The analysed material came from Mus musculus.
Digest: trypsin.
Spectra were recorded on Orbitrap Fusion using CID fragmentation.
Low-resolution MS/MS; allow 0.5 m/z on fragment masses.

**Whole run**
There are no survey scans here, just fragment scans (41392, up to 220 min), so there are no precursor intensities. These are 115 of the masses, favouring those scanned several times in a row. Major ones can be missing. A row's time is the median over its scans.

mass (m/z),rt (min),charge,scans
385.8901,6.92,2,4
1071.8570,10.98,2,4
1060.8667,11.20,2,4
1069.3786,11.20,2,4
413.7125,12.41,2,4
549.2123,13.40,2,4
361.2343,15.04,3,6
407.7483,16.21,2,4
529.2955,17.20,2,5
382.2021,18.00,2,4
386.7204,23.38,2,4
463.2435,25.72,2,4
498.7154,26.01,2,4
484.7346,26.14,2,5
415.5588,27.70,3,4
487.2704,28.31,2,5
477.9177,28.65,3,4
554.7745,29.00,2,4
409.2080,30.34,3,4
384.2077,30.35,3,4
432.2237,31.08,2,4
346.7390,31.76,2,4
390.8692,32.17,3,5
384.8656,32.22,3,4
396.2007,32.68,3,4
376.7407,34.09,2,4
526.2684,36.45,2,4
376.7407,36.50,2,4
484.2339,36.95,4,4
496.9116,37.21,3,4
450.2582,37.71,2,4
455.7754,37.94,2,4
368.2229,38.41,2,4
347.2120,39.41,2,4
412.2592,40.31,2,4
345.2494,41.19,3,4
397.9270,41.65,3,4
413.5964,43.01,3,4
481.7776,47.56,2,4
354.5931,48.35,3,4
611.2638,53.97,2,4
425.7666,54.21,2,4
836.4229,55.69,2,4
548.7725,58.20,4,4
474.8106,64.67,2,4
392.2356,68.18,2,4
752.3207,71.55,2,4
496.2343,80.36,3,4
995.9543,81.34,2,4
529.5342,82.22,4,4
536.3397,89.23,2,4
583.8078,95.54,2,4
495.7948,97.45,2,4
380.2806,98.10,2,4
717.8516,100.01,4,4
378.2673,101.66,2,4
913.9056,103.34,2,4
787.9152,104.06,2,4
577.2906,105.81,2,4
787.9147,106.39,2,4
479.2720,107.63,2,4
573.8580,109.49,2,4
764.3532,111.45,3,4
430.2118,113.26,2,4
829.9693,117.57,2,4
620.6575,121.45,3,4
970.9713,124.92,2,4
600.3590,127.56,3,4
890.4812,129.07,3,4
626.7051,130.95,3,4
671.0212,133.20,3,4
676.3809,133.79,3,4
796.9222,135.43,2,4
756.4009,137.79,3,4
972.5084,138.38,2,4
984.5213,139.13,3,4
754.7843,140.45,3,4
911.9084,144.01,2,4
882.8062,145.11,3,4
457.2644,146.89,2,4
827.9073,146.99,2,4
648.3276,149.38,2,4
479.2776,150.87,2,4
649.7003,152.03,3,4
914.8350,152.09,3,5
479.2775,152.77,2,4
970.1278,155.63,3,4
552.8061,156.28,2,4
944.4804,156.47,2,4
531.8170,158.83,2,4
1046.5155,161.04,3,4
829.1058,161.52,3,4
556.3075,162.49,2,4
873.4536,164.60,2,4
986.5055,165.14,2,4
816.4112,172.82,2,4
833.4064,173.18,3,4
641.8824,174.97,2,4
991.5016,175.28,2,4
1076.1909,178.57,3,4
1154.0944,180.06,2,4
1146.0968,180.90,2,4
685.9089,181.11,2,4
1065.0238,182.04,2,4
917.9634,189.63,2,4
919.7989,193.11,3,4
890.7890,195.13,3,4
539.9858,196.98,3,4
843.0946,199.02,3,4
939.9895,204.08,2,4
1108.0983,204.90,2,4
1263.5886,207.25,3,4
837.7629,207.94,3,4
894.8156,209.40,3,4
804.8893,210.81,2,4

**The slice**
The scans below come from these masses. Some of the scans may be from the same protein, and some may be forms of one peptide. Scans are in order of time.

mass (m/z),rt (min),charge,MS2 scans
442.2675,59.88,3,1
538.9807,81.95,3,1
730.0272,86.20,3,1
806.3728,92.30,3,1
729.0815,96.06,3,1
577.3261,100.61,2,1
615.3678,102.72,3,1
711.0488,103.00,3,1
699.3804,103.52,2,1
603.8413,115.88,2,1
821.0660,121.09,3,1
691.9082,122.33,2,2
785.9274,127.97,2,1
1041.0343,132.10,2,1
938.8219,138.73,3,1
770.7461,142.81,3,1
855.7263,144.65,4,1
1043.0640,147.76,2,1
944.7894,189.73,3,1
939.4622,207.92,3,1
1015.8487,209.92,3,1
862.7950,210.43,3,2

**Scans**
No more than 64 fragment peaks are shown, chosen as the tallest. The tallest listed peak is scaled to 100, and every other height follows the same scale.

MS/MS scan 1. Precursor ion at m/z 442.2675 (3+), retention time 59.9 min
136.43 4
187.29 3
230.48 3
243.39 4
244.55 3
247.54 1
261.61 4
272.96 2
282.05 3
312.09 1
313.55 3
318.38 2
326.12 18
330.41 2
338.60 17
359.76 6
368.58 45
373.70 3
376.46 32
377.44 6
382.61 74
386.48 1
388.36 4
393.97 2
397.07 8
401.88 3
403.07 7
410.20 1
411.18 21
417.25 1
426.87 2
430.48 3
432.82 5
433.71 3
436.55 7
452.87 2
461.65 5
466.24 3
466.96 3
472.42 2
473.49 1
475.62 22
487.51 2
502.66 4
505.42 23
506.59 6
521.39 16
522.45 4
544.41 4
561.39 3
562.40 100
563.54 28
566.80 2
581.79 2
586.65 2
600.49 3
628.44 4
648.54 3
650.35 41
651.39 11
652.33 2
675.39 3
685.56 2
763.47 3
Interpretation: YK(tmt)ELGEK(tmt)
Assignment confidence: high
From: Protein disulfide-isomerase A3 (Pdia3, P27773)
Ions assigned: 562.40 [y3] | 382.61 [b4^2] | 650.35 [b3] | 376.46 [y1] | 563.54 [y3 13C] | 505.42 [y2] | 475.62 [b6^2] | 411.18 [b5^2] | 326.12 [b3^2] | 338.60 [y4^2] | 521.39 [b2] | 651.39 [b3 13C] | 506.59 [y2 13C] | 377.44 [y1 13C] | 522.45 [b2 13C] | 544.41 [y3-H2O] | 675.39 [y4] | 763.47 [b4]

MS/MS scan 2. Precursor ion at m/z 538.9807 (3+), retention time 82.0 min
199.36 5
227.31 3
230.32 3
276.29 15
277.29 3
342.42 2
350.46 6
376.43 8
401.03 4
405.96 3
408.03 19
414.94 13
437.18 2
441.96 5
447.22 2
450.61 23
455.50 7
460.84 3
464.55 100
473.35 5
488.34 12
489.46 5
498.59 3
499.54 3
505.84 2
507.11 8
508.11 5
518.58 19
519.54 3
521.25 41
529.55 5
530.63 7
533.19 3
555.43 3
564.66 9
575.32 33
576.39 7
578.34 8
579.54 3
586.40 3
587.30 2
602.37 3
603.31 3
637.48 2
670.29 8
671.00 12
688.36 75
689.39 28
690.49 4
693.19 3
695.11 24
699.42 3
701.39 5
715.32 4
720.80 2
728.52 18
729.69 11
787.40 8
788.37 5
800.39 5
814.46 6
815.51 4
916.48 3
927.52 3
Interpretation: LIDK(tmt)EVISPDTR
Assignment confidence: high
From: NADH-cytochrome b5 reductase 3 (Cyb5r3, Q9DCN2)
Ions assigned: 464.55 [b6^2] | 688.36 [y6] | 521.25 [b7^2] | 575.32 [y5] | 689.39 [y6 13C] | 695.11 [y10^2] | 276.29 [y2] | 414.94 [b5^2] | 488.34 [y4] | 564.66 [b8^2] | 670.29 [b10^2 or y6-H2O] | 787.40 [y7] | 576.39 [y5 13C] | 788.37 [y7 13C] | 489.46 [y4 13C] | 227.31 [b2] | 916.48 [y8] | 927.52 [b6] | 699.42 [b4] | 637.48 [y9^2]

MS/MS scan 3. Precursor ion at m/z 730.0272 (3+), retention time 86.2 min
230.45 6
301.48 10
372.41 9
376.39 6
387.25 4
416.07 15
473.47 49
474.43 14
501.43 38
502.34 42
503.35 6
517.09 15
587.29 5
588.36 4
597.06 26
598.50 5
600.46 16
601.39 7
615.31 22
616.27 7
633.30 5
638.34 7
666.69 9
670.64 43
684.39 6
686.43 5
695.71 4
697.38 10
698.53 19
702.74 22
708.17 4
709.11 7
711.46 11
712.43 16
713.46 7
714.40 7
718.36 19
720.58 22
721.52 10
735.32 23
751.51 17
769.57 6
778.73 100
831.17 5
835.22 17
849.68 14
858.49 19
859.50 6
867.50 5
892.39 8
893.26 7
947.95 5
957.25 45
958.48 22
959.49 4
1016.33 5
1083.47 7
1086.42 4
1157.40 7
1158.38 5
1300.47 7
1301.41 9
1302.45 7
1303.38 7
Interpretation: EM(ox)QDLSEFC(cam)SDK(tmt)PK(tmt)
Assignment confidence: high
From: PAT complex subunit CCDC47 (Ccdc47, Q9D024)
Ions assigned: 778.73 [y9^2] | 473.47 [y2] | 670.64 [y7^2] | 502.34 [b4-H2O] | 597.06 [y6^2] | 735.32 [y8^2] | 720.58 [b6] | 858.49 [b12^2] | 835.22 [y10^2] | 416.07 [y3^2] | 517.09 [y5^2] | 474.43 [y2 13C] | 849.68 [b7 or b12-H2O^2] | 721.52 [b6 13C] | 638.34 [y12^3] | 376.39 [y1] | 633.30 [b5]

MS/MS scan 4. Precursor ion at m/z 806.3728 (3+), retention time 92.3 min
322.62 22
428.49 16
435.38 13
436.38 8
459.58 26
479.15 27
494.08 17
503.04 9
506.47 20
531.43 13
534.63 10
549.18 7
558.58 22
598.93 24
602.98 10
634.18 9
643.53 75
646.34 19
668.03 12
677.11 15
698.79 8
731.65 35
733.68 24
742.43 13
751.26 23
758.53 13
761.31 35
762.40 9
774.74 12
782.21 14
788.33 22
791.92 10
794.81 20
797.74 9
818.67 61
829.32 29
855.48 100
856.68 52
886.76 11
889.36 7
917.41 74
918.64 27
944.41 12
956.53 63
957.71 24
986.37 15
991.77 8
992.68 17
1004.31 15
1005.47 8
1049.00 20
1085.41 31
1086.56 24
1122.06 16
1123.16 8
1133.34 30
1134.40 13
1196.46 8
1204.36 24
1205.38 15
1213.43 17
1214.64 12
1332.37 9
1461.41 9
Interpretation: (tmt)-GEDDDGVSEAQETPDHAIFR
Assignment confidence: high
From: Adipocyte enhancer-binding protein 1 (Aebp1, Q640N1)
Ions assigned: 855.48 [y7] | 643.53 [y5] | 917.41 [b7] | 956.53 [y8] | 818.67 [b6] | 856.68 [y7 13C] | 761.31 [b5] | 731.65 [b12^2] | 1085.41 [y9] | 1133.34 [b9] | 829.32 [y15^2] | 957.71 [y8 13C] | 1204.36 [b10] | 1086.56 [y9 13C] | 751.26 [y13^2] | 506.47 [y4] | 646.34 [b4] | 1213.43 [y10] | 428.49 [y7^2] | 1122.06 [b19^2] | 986.37 [b8-H2O] | 1205.38 [b10 13C] | 1004.31 [b8] | 782.21 [b13^2] | 758.53 [y6] | 1134.40 [b9 13C] | 531.43 [b3] | 435.38 [y3] | 944.41 [y17^2] | 886.76 [y16^2] | 602.98 [b10^2] | 762.40 [b5 13C] | 1005.47 [b8 13C] | 889.36 [a7]

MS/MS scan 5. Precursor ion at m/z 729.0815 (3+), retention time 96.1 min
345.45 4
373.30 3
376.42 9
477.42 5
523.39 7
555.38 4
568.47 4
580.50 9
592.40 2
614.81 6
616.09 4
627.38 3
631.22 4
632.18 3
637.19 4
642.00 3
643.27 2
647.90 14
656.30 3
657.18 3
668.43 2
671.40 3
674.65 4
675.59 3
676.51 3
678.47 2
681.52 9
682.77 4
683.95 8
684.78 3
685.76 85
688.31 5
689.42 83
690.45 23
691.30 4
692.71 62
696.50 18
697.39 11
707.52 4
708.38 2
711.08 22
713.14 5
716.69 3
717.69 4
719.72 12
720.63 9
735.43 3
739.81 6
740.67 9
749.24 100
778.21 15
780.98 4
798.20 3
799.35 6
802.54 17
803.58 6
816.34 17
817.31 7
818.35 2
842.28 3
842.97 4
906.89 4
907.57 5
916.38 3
Interpretation: IMQEEGQPLK(tmt)LPDTK(tmt)
Assignment confidence: high
From: PAT complex subunit CCDC47 (Ccdc47, Q9D024)
Ions assigned: 749.24 [b11^2] | 685.76 [y8^2] | 689.42 [y4] | 692.71 [b10^2] | 690.45 [y4 13C] | 816.34 [b7] | 802.54 [y5] | 778.21 [y10^2] | 647.90 [y13^3] | 580.50 [y6^2] | 376.42 [y1] | 817.31 [b7 13C] | 803.58 [y5 13C] | 688.31 [b6] | 477.42 [y2] | 631.22 [b5] | 373.30 [b3] | 592.40 [y3]

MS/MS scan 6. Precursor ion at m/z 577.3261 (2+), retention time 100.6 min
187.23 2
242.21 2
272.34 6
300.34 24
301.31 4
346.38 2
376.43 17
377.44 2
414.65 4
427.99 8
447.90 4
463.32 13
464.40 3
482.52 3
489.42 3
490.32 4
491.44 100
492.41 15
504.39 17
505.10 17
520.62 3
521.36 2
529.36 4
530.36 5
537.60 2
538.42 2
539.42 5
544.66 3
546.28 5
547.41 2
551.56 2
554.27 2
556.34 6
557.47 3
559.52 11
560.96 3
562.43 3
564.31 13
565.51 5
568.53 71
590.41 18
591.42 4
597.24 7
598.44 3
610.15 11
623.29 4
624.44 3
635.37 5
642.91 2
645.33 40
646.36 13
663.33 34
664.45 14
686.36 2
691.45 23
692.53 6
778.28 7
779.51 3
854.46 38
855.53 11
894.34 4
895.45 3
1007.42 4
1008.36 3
Interpretation: LWYTVDK(tmt)
Assignment confidence: high
From: NADH-cytochrome b5 reductase 3 (Cyb5r3, Q9DCN2)
Ions assigned: 491.44 [y2] | 568.53 [prec-H2O^2] | 645.33 [b5-H2O] | 854.46 [y5] | 663.33 [b5] | 300.34 [b2] | 691.45 [y4] | 590.41 [y3] | 376.43 [y1] | 492.41 [y2 13C] | 664.45 [b5 13C] | 564.31 [b4] | 463.32 [b3] | 646.36 [b5-H2O 13C] | 855.53 [y5 13C] | 427.99 [y5^2] | 778.28 [b6] | 272.34 [a2] | 692.53 [y4 13C] | 635.37 [a5] | 546.28 [b4-H2O] | 565.51 [b4 13C] | 591.42 [y3 13C] | 464.40 [b3 13C] | 377.44 [y1 13C] | 547.41 [b4-H2O 13C]

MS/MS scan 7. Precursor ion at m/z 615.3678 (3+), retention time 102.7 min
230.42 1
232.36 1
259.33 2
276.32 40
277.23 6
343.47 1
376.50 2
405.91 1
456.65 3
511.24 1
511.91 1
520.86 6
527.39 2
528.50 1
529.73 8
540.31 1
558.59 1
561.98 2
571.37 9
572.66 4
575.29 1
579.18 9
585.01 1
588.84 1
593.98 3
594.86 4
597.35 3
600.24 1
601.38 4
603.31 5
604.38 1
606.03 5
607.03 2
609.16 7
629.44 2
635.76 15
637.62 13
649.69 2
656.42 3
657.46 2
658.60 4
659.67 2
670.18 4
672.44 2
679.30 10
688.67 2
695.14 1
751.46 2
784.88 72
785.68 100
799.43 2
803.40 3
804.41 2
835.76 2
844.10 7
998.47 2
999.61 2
Compared with scan 2, the neutral mass is about 229.16 Da heavier. Recurring here: scan 2's y2 and y9^2. Moved by the same mass, divided by the ion's charge: scan 2's b2 to 456.65, b6^2 to 579.18, b7^2 to 635.76, b8^2 to 679.30.
Interpretation: (tmt)-LIDK(tmt)EVISPDTR
Assignment confidence: high
From: NADH-cytochrome b5 reductase 3 (Cyb5r3, Q9DCN2)
Ions assigned: 784.88 [b10^2] | 276.32 [y2] | 635.76 [b7^2] | 637.62 [y9^2] | 679.30 [b8^2] | 579.18 [b6^2] | 571.37 [b3] | 456.65 [b2] | 835.76 [b11^2]

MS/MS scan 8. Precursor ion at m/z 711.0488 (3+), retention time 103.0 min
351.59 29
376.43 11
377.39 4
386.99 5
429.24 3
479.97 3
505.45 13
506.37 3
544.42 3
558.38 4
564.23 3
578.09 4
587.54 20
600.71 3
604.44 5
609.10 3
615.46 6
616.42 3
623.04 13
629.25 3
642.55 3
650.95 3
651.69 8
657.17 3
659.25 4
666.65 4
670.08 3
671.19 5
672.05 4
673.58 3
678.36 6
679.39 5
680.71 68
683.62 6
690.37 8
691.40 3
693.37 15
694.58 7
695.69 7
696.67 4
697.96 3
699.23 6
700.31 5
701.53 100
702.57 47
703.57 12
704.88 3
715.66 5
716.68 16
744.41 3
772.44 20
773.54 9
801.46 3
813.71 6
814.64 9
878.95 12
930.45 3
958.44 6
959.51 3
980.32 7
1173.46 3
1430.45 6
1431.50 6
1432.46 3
Interpretation: K(tmt)GEELEEEWAPVEK(tmt)
Assignment confidence: fairly high
Next best: (tmt)-KGEELEEEWAPVEK(tmt), very low
The doubt is over which residue is modified.
From: Adipocyte enhancer-binding protein 1 (Aebp1, Q640N1)
Ions assigned (first sequence): 701.53 [y4] | 680.71 [b9^2] | 702.57 [y4 13C] | 351.59 [y4^2] | 772.44 [y5] | 587.54 [b8^2] | 505.45 [y2] | 376.43 [y1] | 773.54 [y5 13C] | 604.44 [y3] | 377.39 [y1 13C] | 506.37 [y2 13C] | 609.10 [y8^2]

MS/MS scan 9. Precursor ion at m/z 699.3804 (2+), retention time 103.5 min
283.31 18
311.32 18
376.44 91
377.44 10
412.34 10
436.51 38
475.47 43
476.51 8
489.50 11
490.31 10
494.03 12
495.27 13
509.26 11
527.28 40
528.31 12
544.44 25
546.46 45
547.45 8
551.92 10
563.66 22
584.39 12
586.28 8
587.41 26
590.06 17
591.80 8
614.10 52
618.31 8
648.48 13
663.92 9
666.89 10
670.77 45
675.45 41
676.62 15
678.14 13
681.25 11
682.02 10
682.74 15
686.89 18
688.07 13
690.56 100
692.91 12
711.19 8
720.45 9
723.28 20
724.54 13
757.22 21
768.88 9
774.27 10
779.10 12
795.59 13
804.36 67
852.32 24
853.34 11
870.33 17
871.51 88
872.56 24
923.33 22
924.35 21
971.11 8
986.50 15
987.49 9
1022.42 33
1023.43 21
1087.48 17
Interpretation: FYTDPVEAVK(tmt)
Assignment confidence: high
From: Succinyl-CoA:3-ketoacid coenzyme A transferase 1, mitochondrial (Oxct1, Q9D0K2)
Ions assigned: 690.56 [prec-H2O^2] | 376.44 [y1] | 871.51 [y6] | 546.46 [y3] | 475.47 [y2] | 675.45 [y4] | 527.28 [b4] | 436.51 [y6^2] | 1022.42 [b9] | 544.44 [y8^2] | 852.32 [b7] | 872.56 [y6 13C] | 923.33 [b8] | 1023.43 [b9 13C] | 723.28 [b6] | 283.31 [a2] | 311.32 [b2] | 1087.48 [y8] | 986.50 [y7] | 676.62 [y4 13C] | 494.03 [y7^2] | 528.31 [b4 13C] | 853.34 [b7 13C] | 509.26 [b4-H2O] | 377.44 [y1 13C] | 412.34 [b3] | 987.49 [y7 13C] | 476.51 [y2 13C] | 547.45 [y3 13C]

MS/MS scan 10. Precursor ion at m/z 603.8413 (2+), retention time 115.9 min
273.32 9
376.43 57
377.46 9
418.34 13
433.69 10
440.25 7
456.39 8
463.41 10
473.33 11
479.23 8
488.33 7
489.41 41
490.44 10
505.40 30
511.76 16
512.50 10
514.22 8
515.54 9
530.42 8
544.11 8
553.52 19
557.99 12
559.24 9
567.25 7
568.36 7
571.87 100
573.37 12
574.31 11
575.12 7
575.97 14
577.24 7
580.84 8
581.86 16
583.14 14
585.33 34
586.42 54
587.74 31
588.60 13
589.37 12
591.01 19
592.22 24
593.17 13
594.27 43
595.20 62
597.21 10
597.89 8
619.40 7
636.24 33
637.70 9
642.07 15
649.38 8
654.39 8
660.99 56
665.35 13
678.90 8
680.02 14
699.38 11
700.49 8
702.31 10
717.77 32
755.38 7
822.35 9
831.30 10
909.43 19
Interpretation: AIISWMEK(tmt)
Assignment confidence: high
From: Adipocyte enhancer-binding protein 1 (Aebp1, Q640N1)
Ions assigned: 595.20 [prec-H2O^2] | 376.43 [y1] | 636.24 [y3] | 505.40 [y2] | 909.43 [y5] | 511.76 [y6^2] | 831.30 [b7] | 702.31 [b6] | 377.46 [y1 13C] | 822.35 [y4] | 619.40 [y3-NH3] | 488.33 [y2-NH3]

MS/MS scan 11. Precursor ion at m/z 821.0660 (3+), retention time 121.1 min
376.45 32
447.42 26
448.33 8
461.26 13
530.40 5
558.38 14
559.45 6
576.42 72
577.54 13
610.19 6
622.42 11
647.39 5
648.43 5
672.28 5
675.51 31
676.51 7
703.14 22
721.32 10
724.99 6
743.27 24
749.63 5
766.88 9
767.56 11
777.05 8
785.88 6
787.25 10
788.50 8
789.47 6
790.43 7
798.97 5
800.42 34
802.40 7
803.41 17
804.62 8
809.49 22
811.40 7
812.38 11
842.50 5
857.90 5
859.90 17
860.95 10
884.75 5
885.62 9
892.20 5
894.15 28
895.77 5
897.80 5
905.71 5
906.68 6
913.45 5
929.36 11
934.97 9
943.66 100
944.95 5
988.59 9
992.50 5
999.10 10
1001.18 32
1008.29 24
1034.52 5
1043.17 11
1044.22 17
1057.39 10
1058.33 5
Interpretation: DTPFPNAWQGQGEETQVEAK(tmt)
Assignment confidence: high
From: Adipocyte enhancer-binding protein 1 (Aebp1, Q640N1)
Ions assigned: 943.66 [b17^2] | 576.42 [y3] | 1001.18 [y16^2] | 376.45 [y1] | 675.51 [y4] | 894.15 [b16^2] | 447.42 [y2] | 743.27 [b7] | 1008.29 [b18^2] | 703.14 [y11^2] | 803.41 [y5] | 859.90 [y13^2] | 558.38 [b5 or y3-H2O] | 461.26 [b4] | 577.54 [y3 13C] | 929.36 [b8] | 1057.39 [b9] | 999.10 [b18-H2O^2] | 766.88 [y12^2] | 448.33 [y2 13C] | 676.51 [y4 13C] | 1058.33 [b9 13C] | 895.77 [y14^2] | 672.28 [b6]

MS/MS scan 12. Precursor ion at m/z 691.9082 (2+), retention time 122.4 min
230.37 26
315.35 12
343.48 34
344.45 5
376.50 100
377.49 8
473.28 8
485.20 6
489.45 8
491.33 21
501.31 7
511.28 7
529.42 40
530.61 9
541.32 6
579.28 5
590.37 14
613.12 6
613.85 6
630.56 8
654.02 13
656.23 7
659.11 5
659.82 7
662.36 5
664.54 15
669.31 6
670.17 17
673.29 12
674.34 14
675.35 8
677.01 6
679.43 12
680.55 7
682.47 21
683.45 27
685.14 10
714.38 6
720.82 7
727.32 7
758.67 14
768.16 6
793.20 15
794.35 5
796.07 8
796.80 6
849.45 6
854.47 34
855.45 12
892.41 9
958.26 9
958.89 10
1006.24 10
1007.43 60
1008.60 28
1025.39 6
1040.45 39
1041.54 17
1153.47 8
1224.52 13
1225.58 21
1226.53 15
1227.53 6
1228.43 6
Against scan 6, this peptide measures about 229.16 Da heavier. The peaks in common include scan 6's y1, y2, y3 and y5. Moved by the same mass: scan 6's b2 to 529.42, b4 to 793.20, b5 to 892.41, b6 to 1007.43.
Interpretation: (tmt)-LWYTVDK(tmt)
Assignment confidence: fairly high
From: NADH-cytochrome b5 reductase 3 (Cyb5r3, Q9DCN2)
Ions assigned: 376.50 [y1] | 1007.43 [b6] | 529.42 [b2] | 1040.45 [y6] | 854.47 [y5] | 343.48 [b1] | 1008.60 [b6 13C] | 491.33 [y2] | 1041.54 [y6 13C] | 664.54 [a3] | 793.20 [b4] | 590.37 [y3] | 674.34 [b3-H2O] | 315.35 [a1] | 855.45 [y5 13C] | 892.41 [b5] | 530.61 [b2 13C] | 377.49 [y1 13C] | 473.28 [y2-H2O] | 675.35 [b3-H2O 13C] | 501.31 [a2] | 511.28 [b2-H2O] | 794.35 [b4 13C]

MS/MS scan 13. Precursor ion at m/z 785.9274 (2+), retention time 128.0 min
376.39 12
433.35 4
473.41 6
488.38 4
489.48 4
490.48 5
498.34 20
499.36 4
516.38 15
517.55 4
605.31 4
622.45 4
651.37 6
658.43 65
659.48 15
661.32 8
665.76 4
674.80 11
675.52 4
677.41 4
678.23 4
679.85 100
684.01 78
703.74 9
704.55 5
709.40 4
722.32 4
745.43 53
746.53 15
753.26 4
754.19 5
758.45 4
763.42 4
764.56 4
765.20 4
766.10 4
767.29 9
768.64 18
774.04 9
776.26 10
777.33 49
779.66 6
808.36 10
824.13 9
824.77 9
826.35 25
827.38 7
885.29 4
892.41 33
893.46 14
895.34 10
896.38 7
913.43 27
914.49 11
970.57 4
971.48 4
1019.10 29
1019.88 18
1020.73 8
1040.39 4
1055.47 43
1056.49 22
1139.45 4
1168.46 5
Interpretation: GFPTIYFSPANK(tmt)
Assignment confidence: high
From: Protein disulfide-isomerase A3 (Pdia3, P27773)
Ions assigned: 684.01 [y10^2] | 658.43 [y4] | 745.43 [y5] | 777.33 [prec-H2O^2] | 1055.47 [y7] | 892.41 [y6] | 913.43 [b8] | 826.35 [b7] | 1056.49 [y7 13C] | 498.34 [b5-H2O] | 516.38 [b5] | 659.48 [y4 13C] | 746.53 [y5 13C] | 893.46 [y6 13C] | 376.39 [y1] | 914.49 [b8 13C] | 808.36 [b7-H2O] | 895.34 [b8-H2O] | 661.32 [b6-H2O] | 896.38 [b8-H2O 13C] | 827.38 [b7 13C] | 651.37 [a6] | 473.41 [y2-NH3] | 490.48 [y2] | 499.36 [b5-H2O 13C] | 517.55 [b5 13C] | 488.38 [a5]

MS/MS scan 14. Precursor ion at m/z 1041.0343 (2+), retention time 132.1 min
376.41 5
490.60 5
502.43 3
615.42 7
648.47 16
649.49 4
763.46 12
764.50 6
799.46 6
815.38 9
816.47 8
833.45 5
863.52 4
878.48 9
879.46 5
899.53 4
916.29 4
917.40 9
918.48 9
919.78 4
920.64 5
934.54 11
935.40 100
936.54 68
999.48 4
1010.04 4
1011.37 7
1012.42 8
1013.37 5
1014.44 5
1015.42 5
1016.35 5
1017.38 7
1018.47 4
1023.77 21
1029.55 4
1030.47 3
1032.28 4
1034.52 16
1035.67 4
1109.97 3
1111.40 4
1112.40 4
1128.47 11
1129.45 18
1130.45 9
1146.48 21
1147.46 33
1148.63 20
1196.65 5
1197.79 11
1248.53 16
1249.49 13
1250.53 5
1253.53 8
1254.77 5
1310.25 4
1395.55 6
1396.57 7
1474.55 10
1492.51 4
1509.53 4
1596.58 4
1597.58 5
Interpretation: ELLESNFTLVGDDGTNK(tmt)
Assignment confidence: high
From: PAT complex subunit CCDC47 (Ccdc47, Q9D024)
Ions assigned: 935.40 [y7] | 936.54 [y7 13C] | 1147.46 [y9] | 1146.48 [b10] | 1148.63 [y9 13C] | 1129.45 [b10-NH3 or y9-H2O] | 648.47 [y4] | 1034.52 [y8] | 1248.53 [y10] | 1249.49 [y10 13C] | 763.46 [y5] | 1128.47 [b10-H2O] | 934.54 [b8] | 917.40 [b8-NH3 or y7-H2O] | 878.48 [y6] | 815.38 [b7-H2O] | 764.50 [y5 13C] | 833.45 [b7] | 879.46 [y6 13C] | 376.41 [y1] | 1029.55 [b9-H2O] | 649.49 [y4 13C] | 916.29 [b8-H2O] | 1035.67 [y8 13C] | 863.52 [y14^2]

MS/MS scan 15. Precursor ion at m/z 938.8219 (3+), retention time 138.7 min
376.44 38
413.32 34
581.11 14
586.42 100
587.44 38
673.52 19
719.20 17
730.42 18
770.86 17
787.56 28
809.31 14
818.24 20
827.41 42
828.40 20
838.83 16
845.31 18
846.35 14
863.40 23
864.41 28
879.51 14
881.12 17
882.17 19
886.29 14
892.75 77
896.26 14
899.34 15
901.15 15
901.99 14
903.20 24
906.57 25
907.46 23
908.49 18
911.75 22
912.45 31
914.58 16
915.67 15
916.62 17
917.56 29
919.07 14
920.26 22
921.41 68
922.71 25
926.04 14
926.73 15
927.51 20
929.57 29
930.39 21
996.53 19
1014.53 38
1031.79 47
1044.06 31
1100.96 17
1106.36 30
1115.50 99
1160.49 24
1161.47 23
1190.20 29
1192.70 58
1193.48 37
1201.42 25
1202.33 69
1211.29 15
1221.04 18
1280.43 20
Interpretation: AGGAGVPAFYTSTGYGTLVQEGGSPIK(tmt)
Assignment confidence: fairly high
From: Succinyl-CoA:3-ketoacid coenzyme A transferase 1, mitochondrial (Oxct1, Q9D0K2)
Ions assigned: 586.42 [y3] | 1115.50 [b24^2] | 827.41 [b18-H2O^2] | 376.44 [y1] | 1014.53 [b21^2] | 587.44 [y3 13C] | 413.32 [b6] | 912.45 [y16^2] | 1044.06 [y18^2] | 1106.36 [b24-H2O^2] | 787.56 [y6] | 818.24 [y14^2] | 673.52 [y4] | 730.42 [y5] | 916.62 [y7] | 1211.29 [b26-H2O^2] | 886.29 [b19^2]

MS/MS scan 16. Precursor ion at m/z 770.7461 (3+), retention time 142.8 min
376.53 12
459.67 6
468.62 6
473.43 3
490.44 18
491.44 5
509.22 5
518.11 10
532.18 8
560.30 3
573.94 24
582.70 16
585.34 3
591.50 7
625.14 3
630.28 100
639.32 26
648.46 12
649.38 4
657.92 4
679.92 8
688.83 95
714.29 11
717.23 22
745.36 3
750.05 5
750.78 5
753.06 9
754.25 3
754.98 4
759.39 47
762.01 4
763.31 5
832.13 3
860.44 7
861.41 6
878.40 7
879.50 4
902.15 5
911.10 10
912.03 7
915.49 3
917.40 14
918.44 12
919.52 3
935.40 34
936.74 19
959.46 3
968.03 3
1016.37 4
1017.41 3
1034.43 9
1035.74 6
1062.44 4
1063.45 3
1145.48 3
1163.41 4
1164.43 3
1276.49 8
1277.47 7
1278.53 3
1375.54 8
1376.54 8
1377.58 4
Compared with scan 14, this peptide measures about 229.16 Da heavier. Recurring here: that scan's y4, y5, y6, y7 and y8. Shifted by that mass: scan 14's b7 to 1062.44, b8 to 1163.41, b10 to 1375.54.
Interpretation: (tmt)-ELLESNFTLVGDDGTNK(tmt)
Assignment confidence: high
From: PAT complex subunit CCDC47 (Ccdc47, Q9D024)
Ions assigned: 630.28 [b9-H2O^2 or y4-H2O] | 688.83 [b10^2] | 935.40 [y7] | 639.32 [b9^2] | 717.23 [b11^2] | 490.44 [y2] | 582.70 [b8^2] | 917.40 [y7-H2O] | 648.46 [y4] | 714.29 [b4] | 518.11 [y8^2] | 911.10 [b15^2 or y15-H2O^2] | 1034.43 [y8] | 1375.54 [b10] | 1376.54 [b10 13C] | 1276.49 [b9] | 878.40 [y6] | 591.50 [y3] | 1277.47 [b9 13C] | 491.44 [y2 13C] | 763.31 [y5] | 1062.44 [b7] | 1163.41 [b8] | 649.38 [y4 13C] | 879.50 [y6 13C] | 1164.43 [b8 13C] | 915.49 [b6] | 745.36 [y5-H2O] | 1063.45 [b7 13C] | 585.34 [b3]

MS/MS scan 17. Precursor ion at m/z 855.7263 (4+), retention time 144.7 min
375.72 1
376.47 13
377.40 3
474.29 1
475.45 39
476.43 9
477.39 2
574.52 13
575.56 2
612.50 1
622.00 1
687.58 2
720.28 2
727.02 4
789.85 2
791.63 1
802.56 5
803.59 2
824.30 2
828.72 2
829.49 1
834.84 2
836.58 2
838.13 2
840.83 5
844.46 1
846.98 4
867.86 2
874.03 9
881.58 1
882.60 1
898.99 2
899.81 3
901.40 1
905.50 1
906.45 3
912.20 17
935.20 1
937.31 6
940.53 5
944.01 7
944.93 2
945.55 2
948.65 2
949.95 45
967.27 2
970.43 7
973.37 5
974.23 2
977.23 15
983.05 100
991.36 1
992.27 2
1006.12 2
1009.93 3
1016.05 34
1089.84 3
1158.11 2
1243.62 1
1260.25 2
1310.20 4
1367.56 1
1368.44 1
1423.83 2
Interpretation: IDGNLVIRPYTPVSSDDDK(tmt)GFVDLVVK(tmt)
Assignment confidence: high
From: NADH-cytochrome b5 reductase 3 (Cyb5r3, Q9DCN2)
Ions assigned: 949.95 [b24^3] | 475.45 [y2] | 912.20 [b23^3] | 574.52 [y3] | 376.47 [y1] | 476.43 [y2 13C] | 802.56 [y5] | 727.02 [y16^3] | 1089.84 [y16^2] | 377.40 [y1 13C] | 789.85 [y10^2] | 803.59 [y5 13C] | 1423.83 [b24^2] | 1260.25 [b21^2] | 575.56 [y3 13C] | 720.28 [b13^2]

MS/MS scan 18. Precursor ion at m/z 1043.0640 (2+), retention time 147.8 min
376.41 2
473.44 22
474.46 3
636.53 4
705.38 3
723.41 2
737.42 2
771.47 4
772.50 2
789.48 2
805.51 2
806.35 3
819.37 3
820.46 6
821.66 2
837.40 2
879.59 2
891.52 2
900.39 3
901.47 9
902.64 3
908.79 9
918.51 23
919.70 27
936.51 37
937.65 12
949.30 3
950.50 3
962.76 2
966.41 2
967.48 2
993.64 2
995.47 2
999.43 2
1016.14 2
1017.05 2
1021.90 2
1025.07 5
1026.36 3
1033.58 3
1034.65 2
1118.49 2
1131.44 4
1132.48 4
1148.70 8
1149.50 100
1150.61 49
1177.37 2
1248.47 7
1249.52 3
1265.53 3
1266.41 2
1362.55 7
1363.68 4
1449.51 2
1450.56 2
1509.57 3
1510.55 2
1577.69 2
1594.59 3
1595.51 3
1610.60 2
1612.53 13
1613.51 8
Interpretation: TLLFTFNVPGSGNTYPK(tmt)
Assignment confidence: high
From: PAT complex subunit CCDC47 (Ccdc47, Q9D024)
Ions assigned: 1149.50 [y9] | 1150.61 [y9 13C] | 936.51 [b8] | 918.51 [b8-H2O] | 473.44 [y2] | 1612.53 [b15] | 937.65 [b8 13C] | 908.79 [y6] | 1613.51 [b15 13C] | 1362.55 [y11] | 1248.47 [y10] | 820.46 [b7-NH3] | 1132.48 [y9-NH3] | 636.53 [y3] | 1131.44 [y9-H2O] | 1363.68 [y11 13C] | 1249.52 [y10 13C] | 474.46 [y2 13C] | 705.38 [b6-H2O] | 819.37 [b7-H2O] | 1509.57 [y12] | 1033.58 [b9] | 737.42 [y4] | 879.59 [y14^2] | 995.47 [y7] | 1449.51 [b14] | 376.41 [y1] | 1450.56 [b14 13C] | 1034.65 [b9 13C] | 1510.55 [y12 13C]

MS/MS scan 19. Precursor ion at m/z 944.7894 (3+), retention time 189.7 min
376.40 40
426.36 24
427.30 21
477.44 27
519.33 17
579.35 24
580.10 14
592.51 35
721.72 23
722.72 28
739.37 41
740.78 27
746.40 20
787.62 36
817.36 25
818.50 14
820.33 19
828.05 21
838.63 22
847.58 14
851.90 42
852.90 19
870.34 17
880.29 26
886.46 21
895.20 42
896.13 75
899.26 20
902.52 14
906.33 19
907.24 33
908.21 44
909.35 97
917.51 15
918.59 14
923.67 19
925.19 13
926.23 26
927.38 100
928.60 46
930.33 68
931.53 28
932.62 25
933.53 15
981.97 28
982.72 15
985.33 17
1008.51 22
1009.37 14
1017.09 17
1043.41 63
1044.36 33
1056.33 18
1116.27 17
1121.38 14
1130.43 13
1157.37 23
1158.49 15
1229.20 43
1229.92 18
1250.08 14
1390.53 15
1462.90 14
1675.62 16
Interpretation: YGLPDSLAILSEMGEVTEGMM(ox)DTK(tmt)
Assignment confidence: high
From: PAT complex subunit CCDC47 (Ccdc47, Q9D024)
Ions assigned: 927.38 [y6] | 930.33 [b9] | 1043.41 [b10] | 1229.20 [b23^2] | 851.90 [y13^2] | 895.20 [y14^2] | 739.37 [y4] | 376.40 [y1] | 787.62 [y12^2] | 592.51 [y3] | 1044.36 [b10 13C] | 981.97 [b19^2] | 477.44 [y2] | 817.36 [b8] | 579.35 [y8^2] | 1157.37 [y8] | 1008.51 [y16^2] | 838.63 [b16^2] | 886.46 [y14-H2O^2] | 746.40 [b7] | 1056.33 [y7] | 870.34 [y5] | 1675.62 [b16] | 1158.49 [y8 13C] | 1390.53 [b13] | 1250.08 [y21^2] | 1121.38 [b21^2] | 818.50 [b8 13C] | 902.52 [a9] | 1130.43 [b11]

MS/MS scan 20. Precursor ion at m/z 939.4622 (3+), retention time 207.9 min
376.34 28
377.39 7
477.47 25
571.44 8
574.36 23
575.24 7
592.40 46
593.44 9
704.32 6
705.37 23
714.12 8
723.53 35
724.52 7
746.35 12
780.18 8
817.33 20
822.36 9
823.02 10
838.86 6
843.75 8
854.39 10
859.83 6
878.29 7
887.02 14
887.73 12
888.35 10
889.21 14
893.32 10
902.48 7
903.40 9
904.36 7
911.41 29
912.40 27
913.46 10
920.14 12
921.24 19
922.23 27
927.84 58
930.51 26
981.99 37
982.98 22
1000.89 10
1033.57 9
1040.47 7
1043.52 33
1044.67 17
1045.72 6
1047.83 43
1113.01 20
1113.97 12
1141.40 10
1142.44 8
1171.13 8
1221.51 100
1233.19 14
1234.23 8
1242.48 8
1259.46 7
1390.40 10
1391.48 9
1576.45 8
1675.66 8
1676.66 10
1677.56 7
Against scan 19, this peptide measures about 15.98 Da lighter. Shared peaks include scan 19's b9, b10, b16, b16^2, b19^2, y1, y2 and y3. Shifted by that mass, divided by the ion's charge: scan 19's b21^2 to 1113.01, b23^2 to 1221.51, y4 to 723.53, y5 to 854.39, y6 to 911.41.
Interpretation: YGLPDSLAILSEMGEVTEGMMDTK(tmt)
Assignment confidence: high
From: PAT complex subunit CCDC47 (Ccdc47, Q9D024)
Ions assigned: 1221.51 [b23^2] | 592.40 [y3] | 1047.83 [b20^2] | 981.99 [b19^2] | 723.53 [y4] | 1043.52 [b10] | 911.41 [y6] | 376.34 [y1] | 930.51 [b9] | 477.47 [y2] | 705.37 [y4-H2O] | 574.36 [y3-H2O] | 1113.01 [b21^2] | 817.33 [b8] | 1044.67 [b10 13C] | 1233.19 [y21-H2O^2] | 889.21 [b17^2] | 887.73 [y14^2] | 746.35 [b7] | 854.39 [y5] | 1000.89 [y16^2] | 1676.66 [b16 13C] | 1141.40 [y8] | 593.44 [y3 13C] | 571.44 [y8^2] | 714.12 [y11^2] | 1675.66 [b16] | 1142.44 [y8 13C] | 843.75 [y13^2] | 1242.48 [y21^2] | 1040.47 [y7] | 1259.46 [b12] | 377.39 [y1 13C] | 902.48 [a9] | 838.86 [b16^2]

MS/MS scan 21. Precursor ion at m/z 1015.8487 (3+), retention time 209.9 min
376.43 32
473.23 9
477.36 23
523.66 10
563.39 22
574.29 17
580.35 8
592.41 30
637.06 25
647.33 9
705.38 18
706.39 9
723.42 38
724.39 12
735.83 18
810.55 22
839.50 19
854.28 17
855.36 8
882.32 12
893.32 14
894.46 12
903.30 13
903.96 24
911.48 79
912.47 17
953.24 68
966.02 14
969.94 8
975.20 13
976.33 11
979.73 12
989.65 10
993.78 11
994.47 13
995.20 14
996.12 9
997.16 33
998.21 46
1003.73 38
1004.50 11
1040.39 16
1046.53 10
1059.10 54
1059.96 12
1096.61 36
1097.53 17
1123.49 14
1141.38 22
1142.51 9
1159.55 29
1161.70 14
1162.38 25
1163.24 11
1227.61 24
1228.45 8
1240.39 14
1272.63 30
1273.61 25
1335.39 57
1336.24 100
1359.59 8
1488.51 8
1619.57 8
Compared with scan 20, the neutral mass is about 229.16 Da heavier. Recurring here: that scan's y1, y2, y3, y4, y6 and y7. Shifted by that mass, divided by the ion's charge: scan 20's b8 to 1046.53, b9 to 1159.55, b10 to 1272.63, b16^2 to 953.24, b17^2 to 1003.73.
Interpretation: (tmt)-YGLPDSLAILSEMGEVTEGMMDTK(tmt)
Assignment confidence: high
From: PAT complex subunit CCDC47 (Ccdc47, Q9D024)
Ions assigned: 911.48 [y6] | 953.24 [b16^2] | 1335.39 [b23^2] | 1059.10 [b18-H2O^2] | 1003.73 [b17^2] | 723.42 [y4] | 1096.61 [b19^2] | 376.43 [y1] | 592.41 [y3] | 1272.63 [b10] | 1159.55 [b9] | 637.06 [b10^2] | 1162.38 [b20^2] | 1273.61 [b10 13C] | 903.96 [b15^2] | 1227.61 [b21^2] | 477.36 [y2] | 810.55 [b13^2] | 563.39 [b3] | 705.38 [y4-H2O] | 912.47 [y6 13C] | 574.29 [y3-H2O] | 1040.39 [y7] | 1123.49 [y8-H2O] | 724.39 [y4 13C] | 1046.53 [b8] | 580.35 [b9^2]

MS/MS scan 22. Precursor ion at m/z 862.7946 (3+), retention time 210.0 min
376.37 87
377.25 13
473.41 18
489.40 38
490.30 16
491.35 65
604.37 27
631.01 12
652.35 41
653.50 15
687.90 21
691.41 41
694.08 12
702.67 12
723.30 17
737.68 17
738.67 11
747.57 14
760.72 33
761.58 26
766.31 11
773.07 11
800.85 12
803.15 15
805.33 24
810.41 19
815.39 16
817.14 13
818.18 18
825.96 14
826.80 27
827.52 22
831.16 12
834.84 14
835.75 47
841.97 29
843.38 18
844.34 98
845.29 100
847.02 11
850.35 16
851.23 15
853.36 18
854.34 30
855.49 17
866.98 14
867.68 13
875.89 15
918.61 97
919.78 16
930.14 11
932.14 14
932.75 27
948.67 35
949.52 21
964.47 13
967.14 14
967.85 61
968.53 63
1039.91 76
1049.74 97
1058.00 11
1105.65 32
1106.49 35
Interpretation: (tmt)-DMESLLPLMNM(ox)VIYSIDK(tmt)
Assignment confidence: low
Next best: (tmt)-DMESLLPLM(ox)NMVIYSIDK(tmt), low
The doubt is over which residue is modified.
From: PAT complex subunit CCDC47 (Ccdc47, Q9D024)
Ions assigned (first sequence): 918.61 [b6] | 376.37 [y1] | 491.35 [y2] | 967.85 [y6] | 691.41 [y4] | 1106.49 [b17^2] | 760.72 [b11^2] | 854.34 [y5] | 604.37 [y3] | 805.33 [b5] | 810.41 [b12^2] | 855.49 [y5 13C] | 919.78 [b6 13C] | 866.98 [b13^2] | 834.84 [y12^2] | 377.25 [y1 13C]

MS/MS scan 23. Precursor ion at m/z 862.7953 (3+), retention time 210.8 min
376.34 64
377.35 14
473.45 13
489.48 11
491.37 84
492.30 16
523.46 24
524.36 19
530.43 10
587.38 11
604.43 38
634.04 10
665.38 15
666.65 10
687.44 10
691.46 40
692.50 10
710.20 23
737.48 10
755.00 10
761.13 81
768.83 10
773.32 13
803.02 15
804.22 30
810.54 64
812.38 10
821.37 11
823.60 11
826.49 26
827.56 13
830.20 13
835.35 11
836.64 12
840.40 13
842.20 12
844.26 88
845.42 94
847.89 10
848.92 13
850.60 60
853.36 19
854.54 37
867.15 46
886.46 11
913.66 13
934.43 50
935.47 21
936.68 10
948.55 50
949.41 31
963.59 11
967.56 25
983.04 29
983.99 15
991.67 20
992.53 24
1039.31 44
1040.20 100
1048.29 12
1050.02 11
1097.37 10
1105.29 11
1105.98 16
Interpretation: (tmt)-DM(ox)ESLLPLMNMVIYSIDK(tmt)
Assignment confidence: high
From: PAT complex subunit CCDC47 (Ccdc47, Q9D024)
Ions assigned: 491.37 [y2] | 761.13 [b11^2] | 376.34 [y1] | 810.54 [b12^2] | 948.55 [b14^2] | 934.43 [b6] | 867.15 [b13^2] | 691.46 [y4] | 604.43 [y3] | 854.54 [y5] | 967.56 [y6] | 935.47 [b6 13C] | 377.35 [y1 13C] | 1048.29 [y16^2] | 821.37 [b5] | 587.38 [y3-NH3] | 692.50 [y4 13C]

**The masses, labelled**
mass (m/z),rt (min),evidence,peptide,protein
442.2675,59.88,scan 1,YK(tmt)ELGEK(tmt),Pdia3
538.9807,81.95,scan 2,LIDK(tmt)EVISPDTR,Cyb5r3
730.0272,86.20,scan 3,EM(ox)QDLSEFC(cam)SDK(tmt)PK(tmt),Ccdc47
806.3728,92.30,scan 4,(tmt)-GEDDDGVSEAQETPDHAIFR,Aebp1
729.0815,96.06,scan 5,IMQEEGQPLK(tmt)LPDTK(tmt),Ccdc47
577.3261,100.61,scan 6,LWYTVDK(tmt),Cyb5r3
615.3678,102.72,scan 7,(tmt)-LIDK(tmt)EVISPDTR,Cyb5r3
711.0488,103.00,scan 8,K(tmt)GEELEEEWAPVEK(tmt) (site uncertain),Aebp1
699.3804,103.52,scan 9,FYTDPVEAVK(tmt),Oxct1
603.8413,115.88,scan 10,AIISWMEK(tmt),Aebp1
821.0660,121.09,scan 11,DTPFPNAWQGQGEETQVEAK(tmt),Aebp1
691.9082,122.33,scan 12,(tmt)-LWYTVDK(tmt),Cyb5r3
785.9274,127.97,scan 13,GFPTIYFSPANK(tmt),Pdia3
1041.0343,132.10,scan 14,ELLESNFTLVGDDGTNK(tmt),Ccdc47
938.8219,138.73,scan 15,AGGAGVPAFYTSTGYGTLVQEGGSPIK(tmt),Oxct1
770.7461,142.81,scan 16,(tmt)-ELLESNFTLVGDDGTNK(tmt),Ccdc47
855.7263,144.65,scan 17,IDGNLVIRPYTPVSSDDDK(tmt)GFVDLVVK(tmt),Cyb5r3
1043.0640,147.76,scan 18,TLLFTFNVPGSGNTYPK(tmt),Ccdc47
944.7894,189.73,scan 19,YGLPDSLAILSEMGEVTEGMM(ox)DTK(tmt),Ccdc47
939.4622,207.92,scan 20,YGLPDSLAILSEMGEVTEGMMDTK(tmt),Ccdc47
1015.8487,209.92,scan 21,(tmt)-YGLPDSLAILSEMGEVTEGMMDTK(tmt),Ccdc47
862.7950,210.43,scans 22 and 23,(tmt)-DM(ox)ESLLPLMNMVIYSIDK(tmt),Ccdc47

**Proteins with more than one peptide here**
- Scans 1 and 13: 2 peptides of Protein disulfide-isomerase A3 (Pdia3, P27773). These scans cover residues 416-422 and 449-460 of its 505 residues.
- Scans 2, 6, 7, 12 and 17: 3 peptides of NADH-cytochrome b5 reductase 3 (Cyb5r3, Q9DCN2). These scans cover residues 47-58, 85-111 and 235-241 of its 301 residues.
- Scans 3, 5, 14, 16, 18, 19, 20, 21, 22 and 23: 6 peptides of PAT complex subunit CCDC47 (Ccdc47, Q9D024). These scans cover residues 173-189, 275-288, 293-316, 342-356 and 358-392 of its 483 residues.
- Scans 4, 8, 10 and 11: 4 peptides of Adipocyte enhancer-binding protein 1 (Aebp1, Q640N1). These scans cover residues 196-215, 360-373, 737-744 and 785-804 of its 1128 residues.
- Scans 9 and 15: 2 peptides of Succinyl-CoA:3-ketoacid coenzyme A transferase 1, mitochondrial (Oxct1, Q9D0K2). These scans cover residues 42-51 and 147-173 of its 520 residues.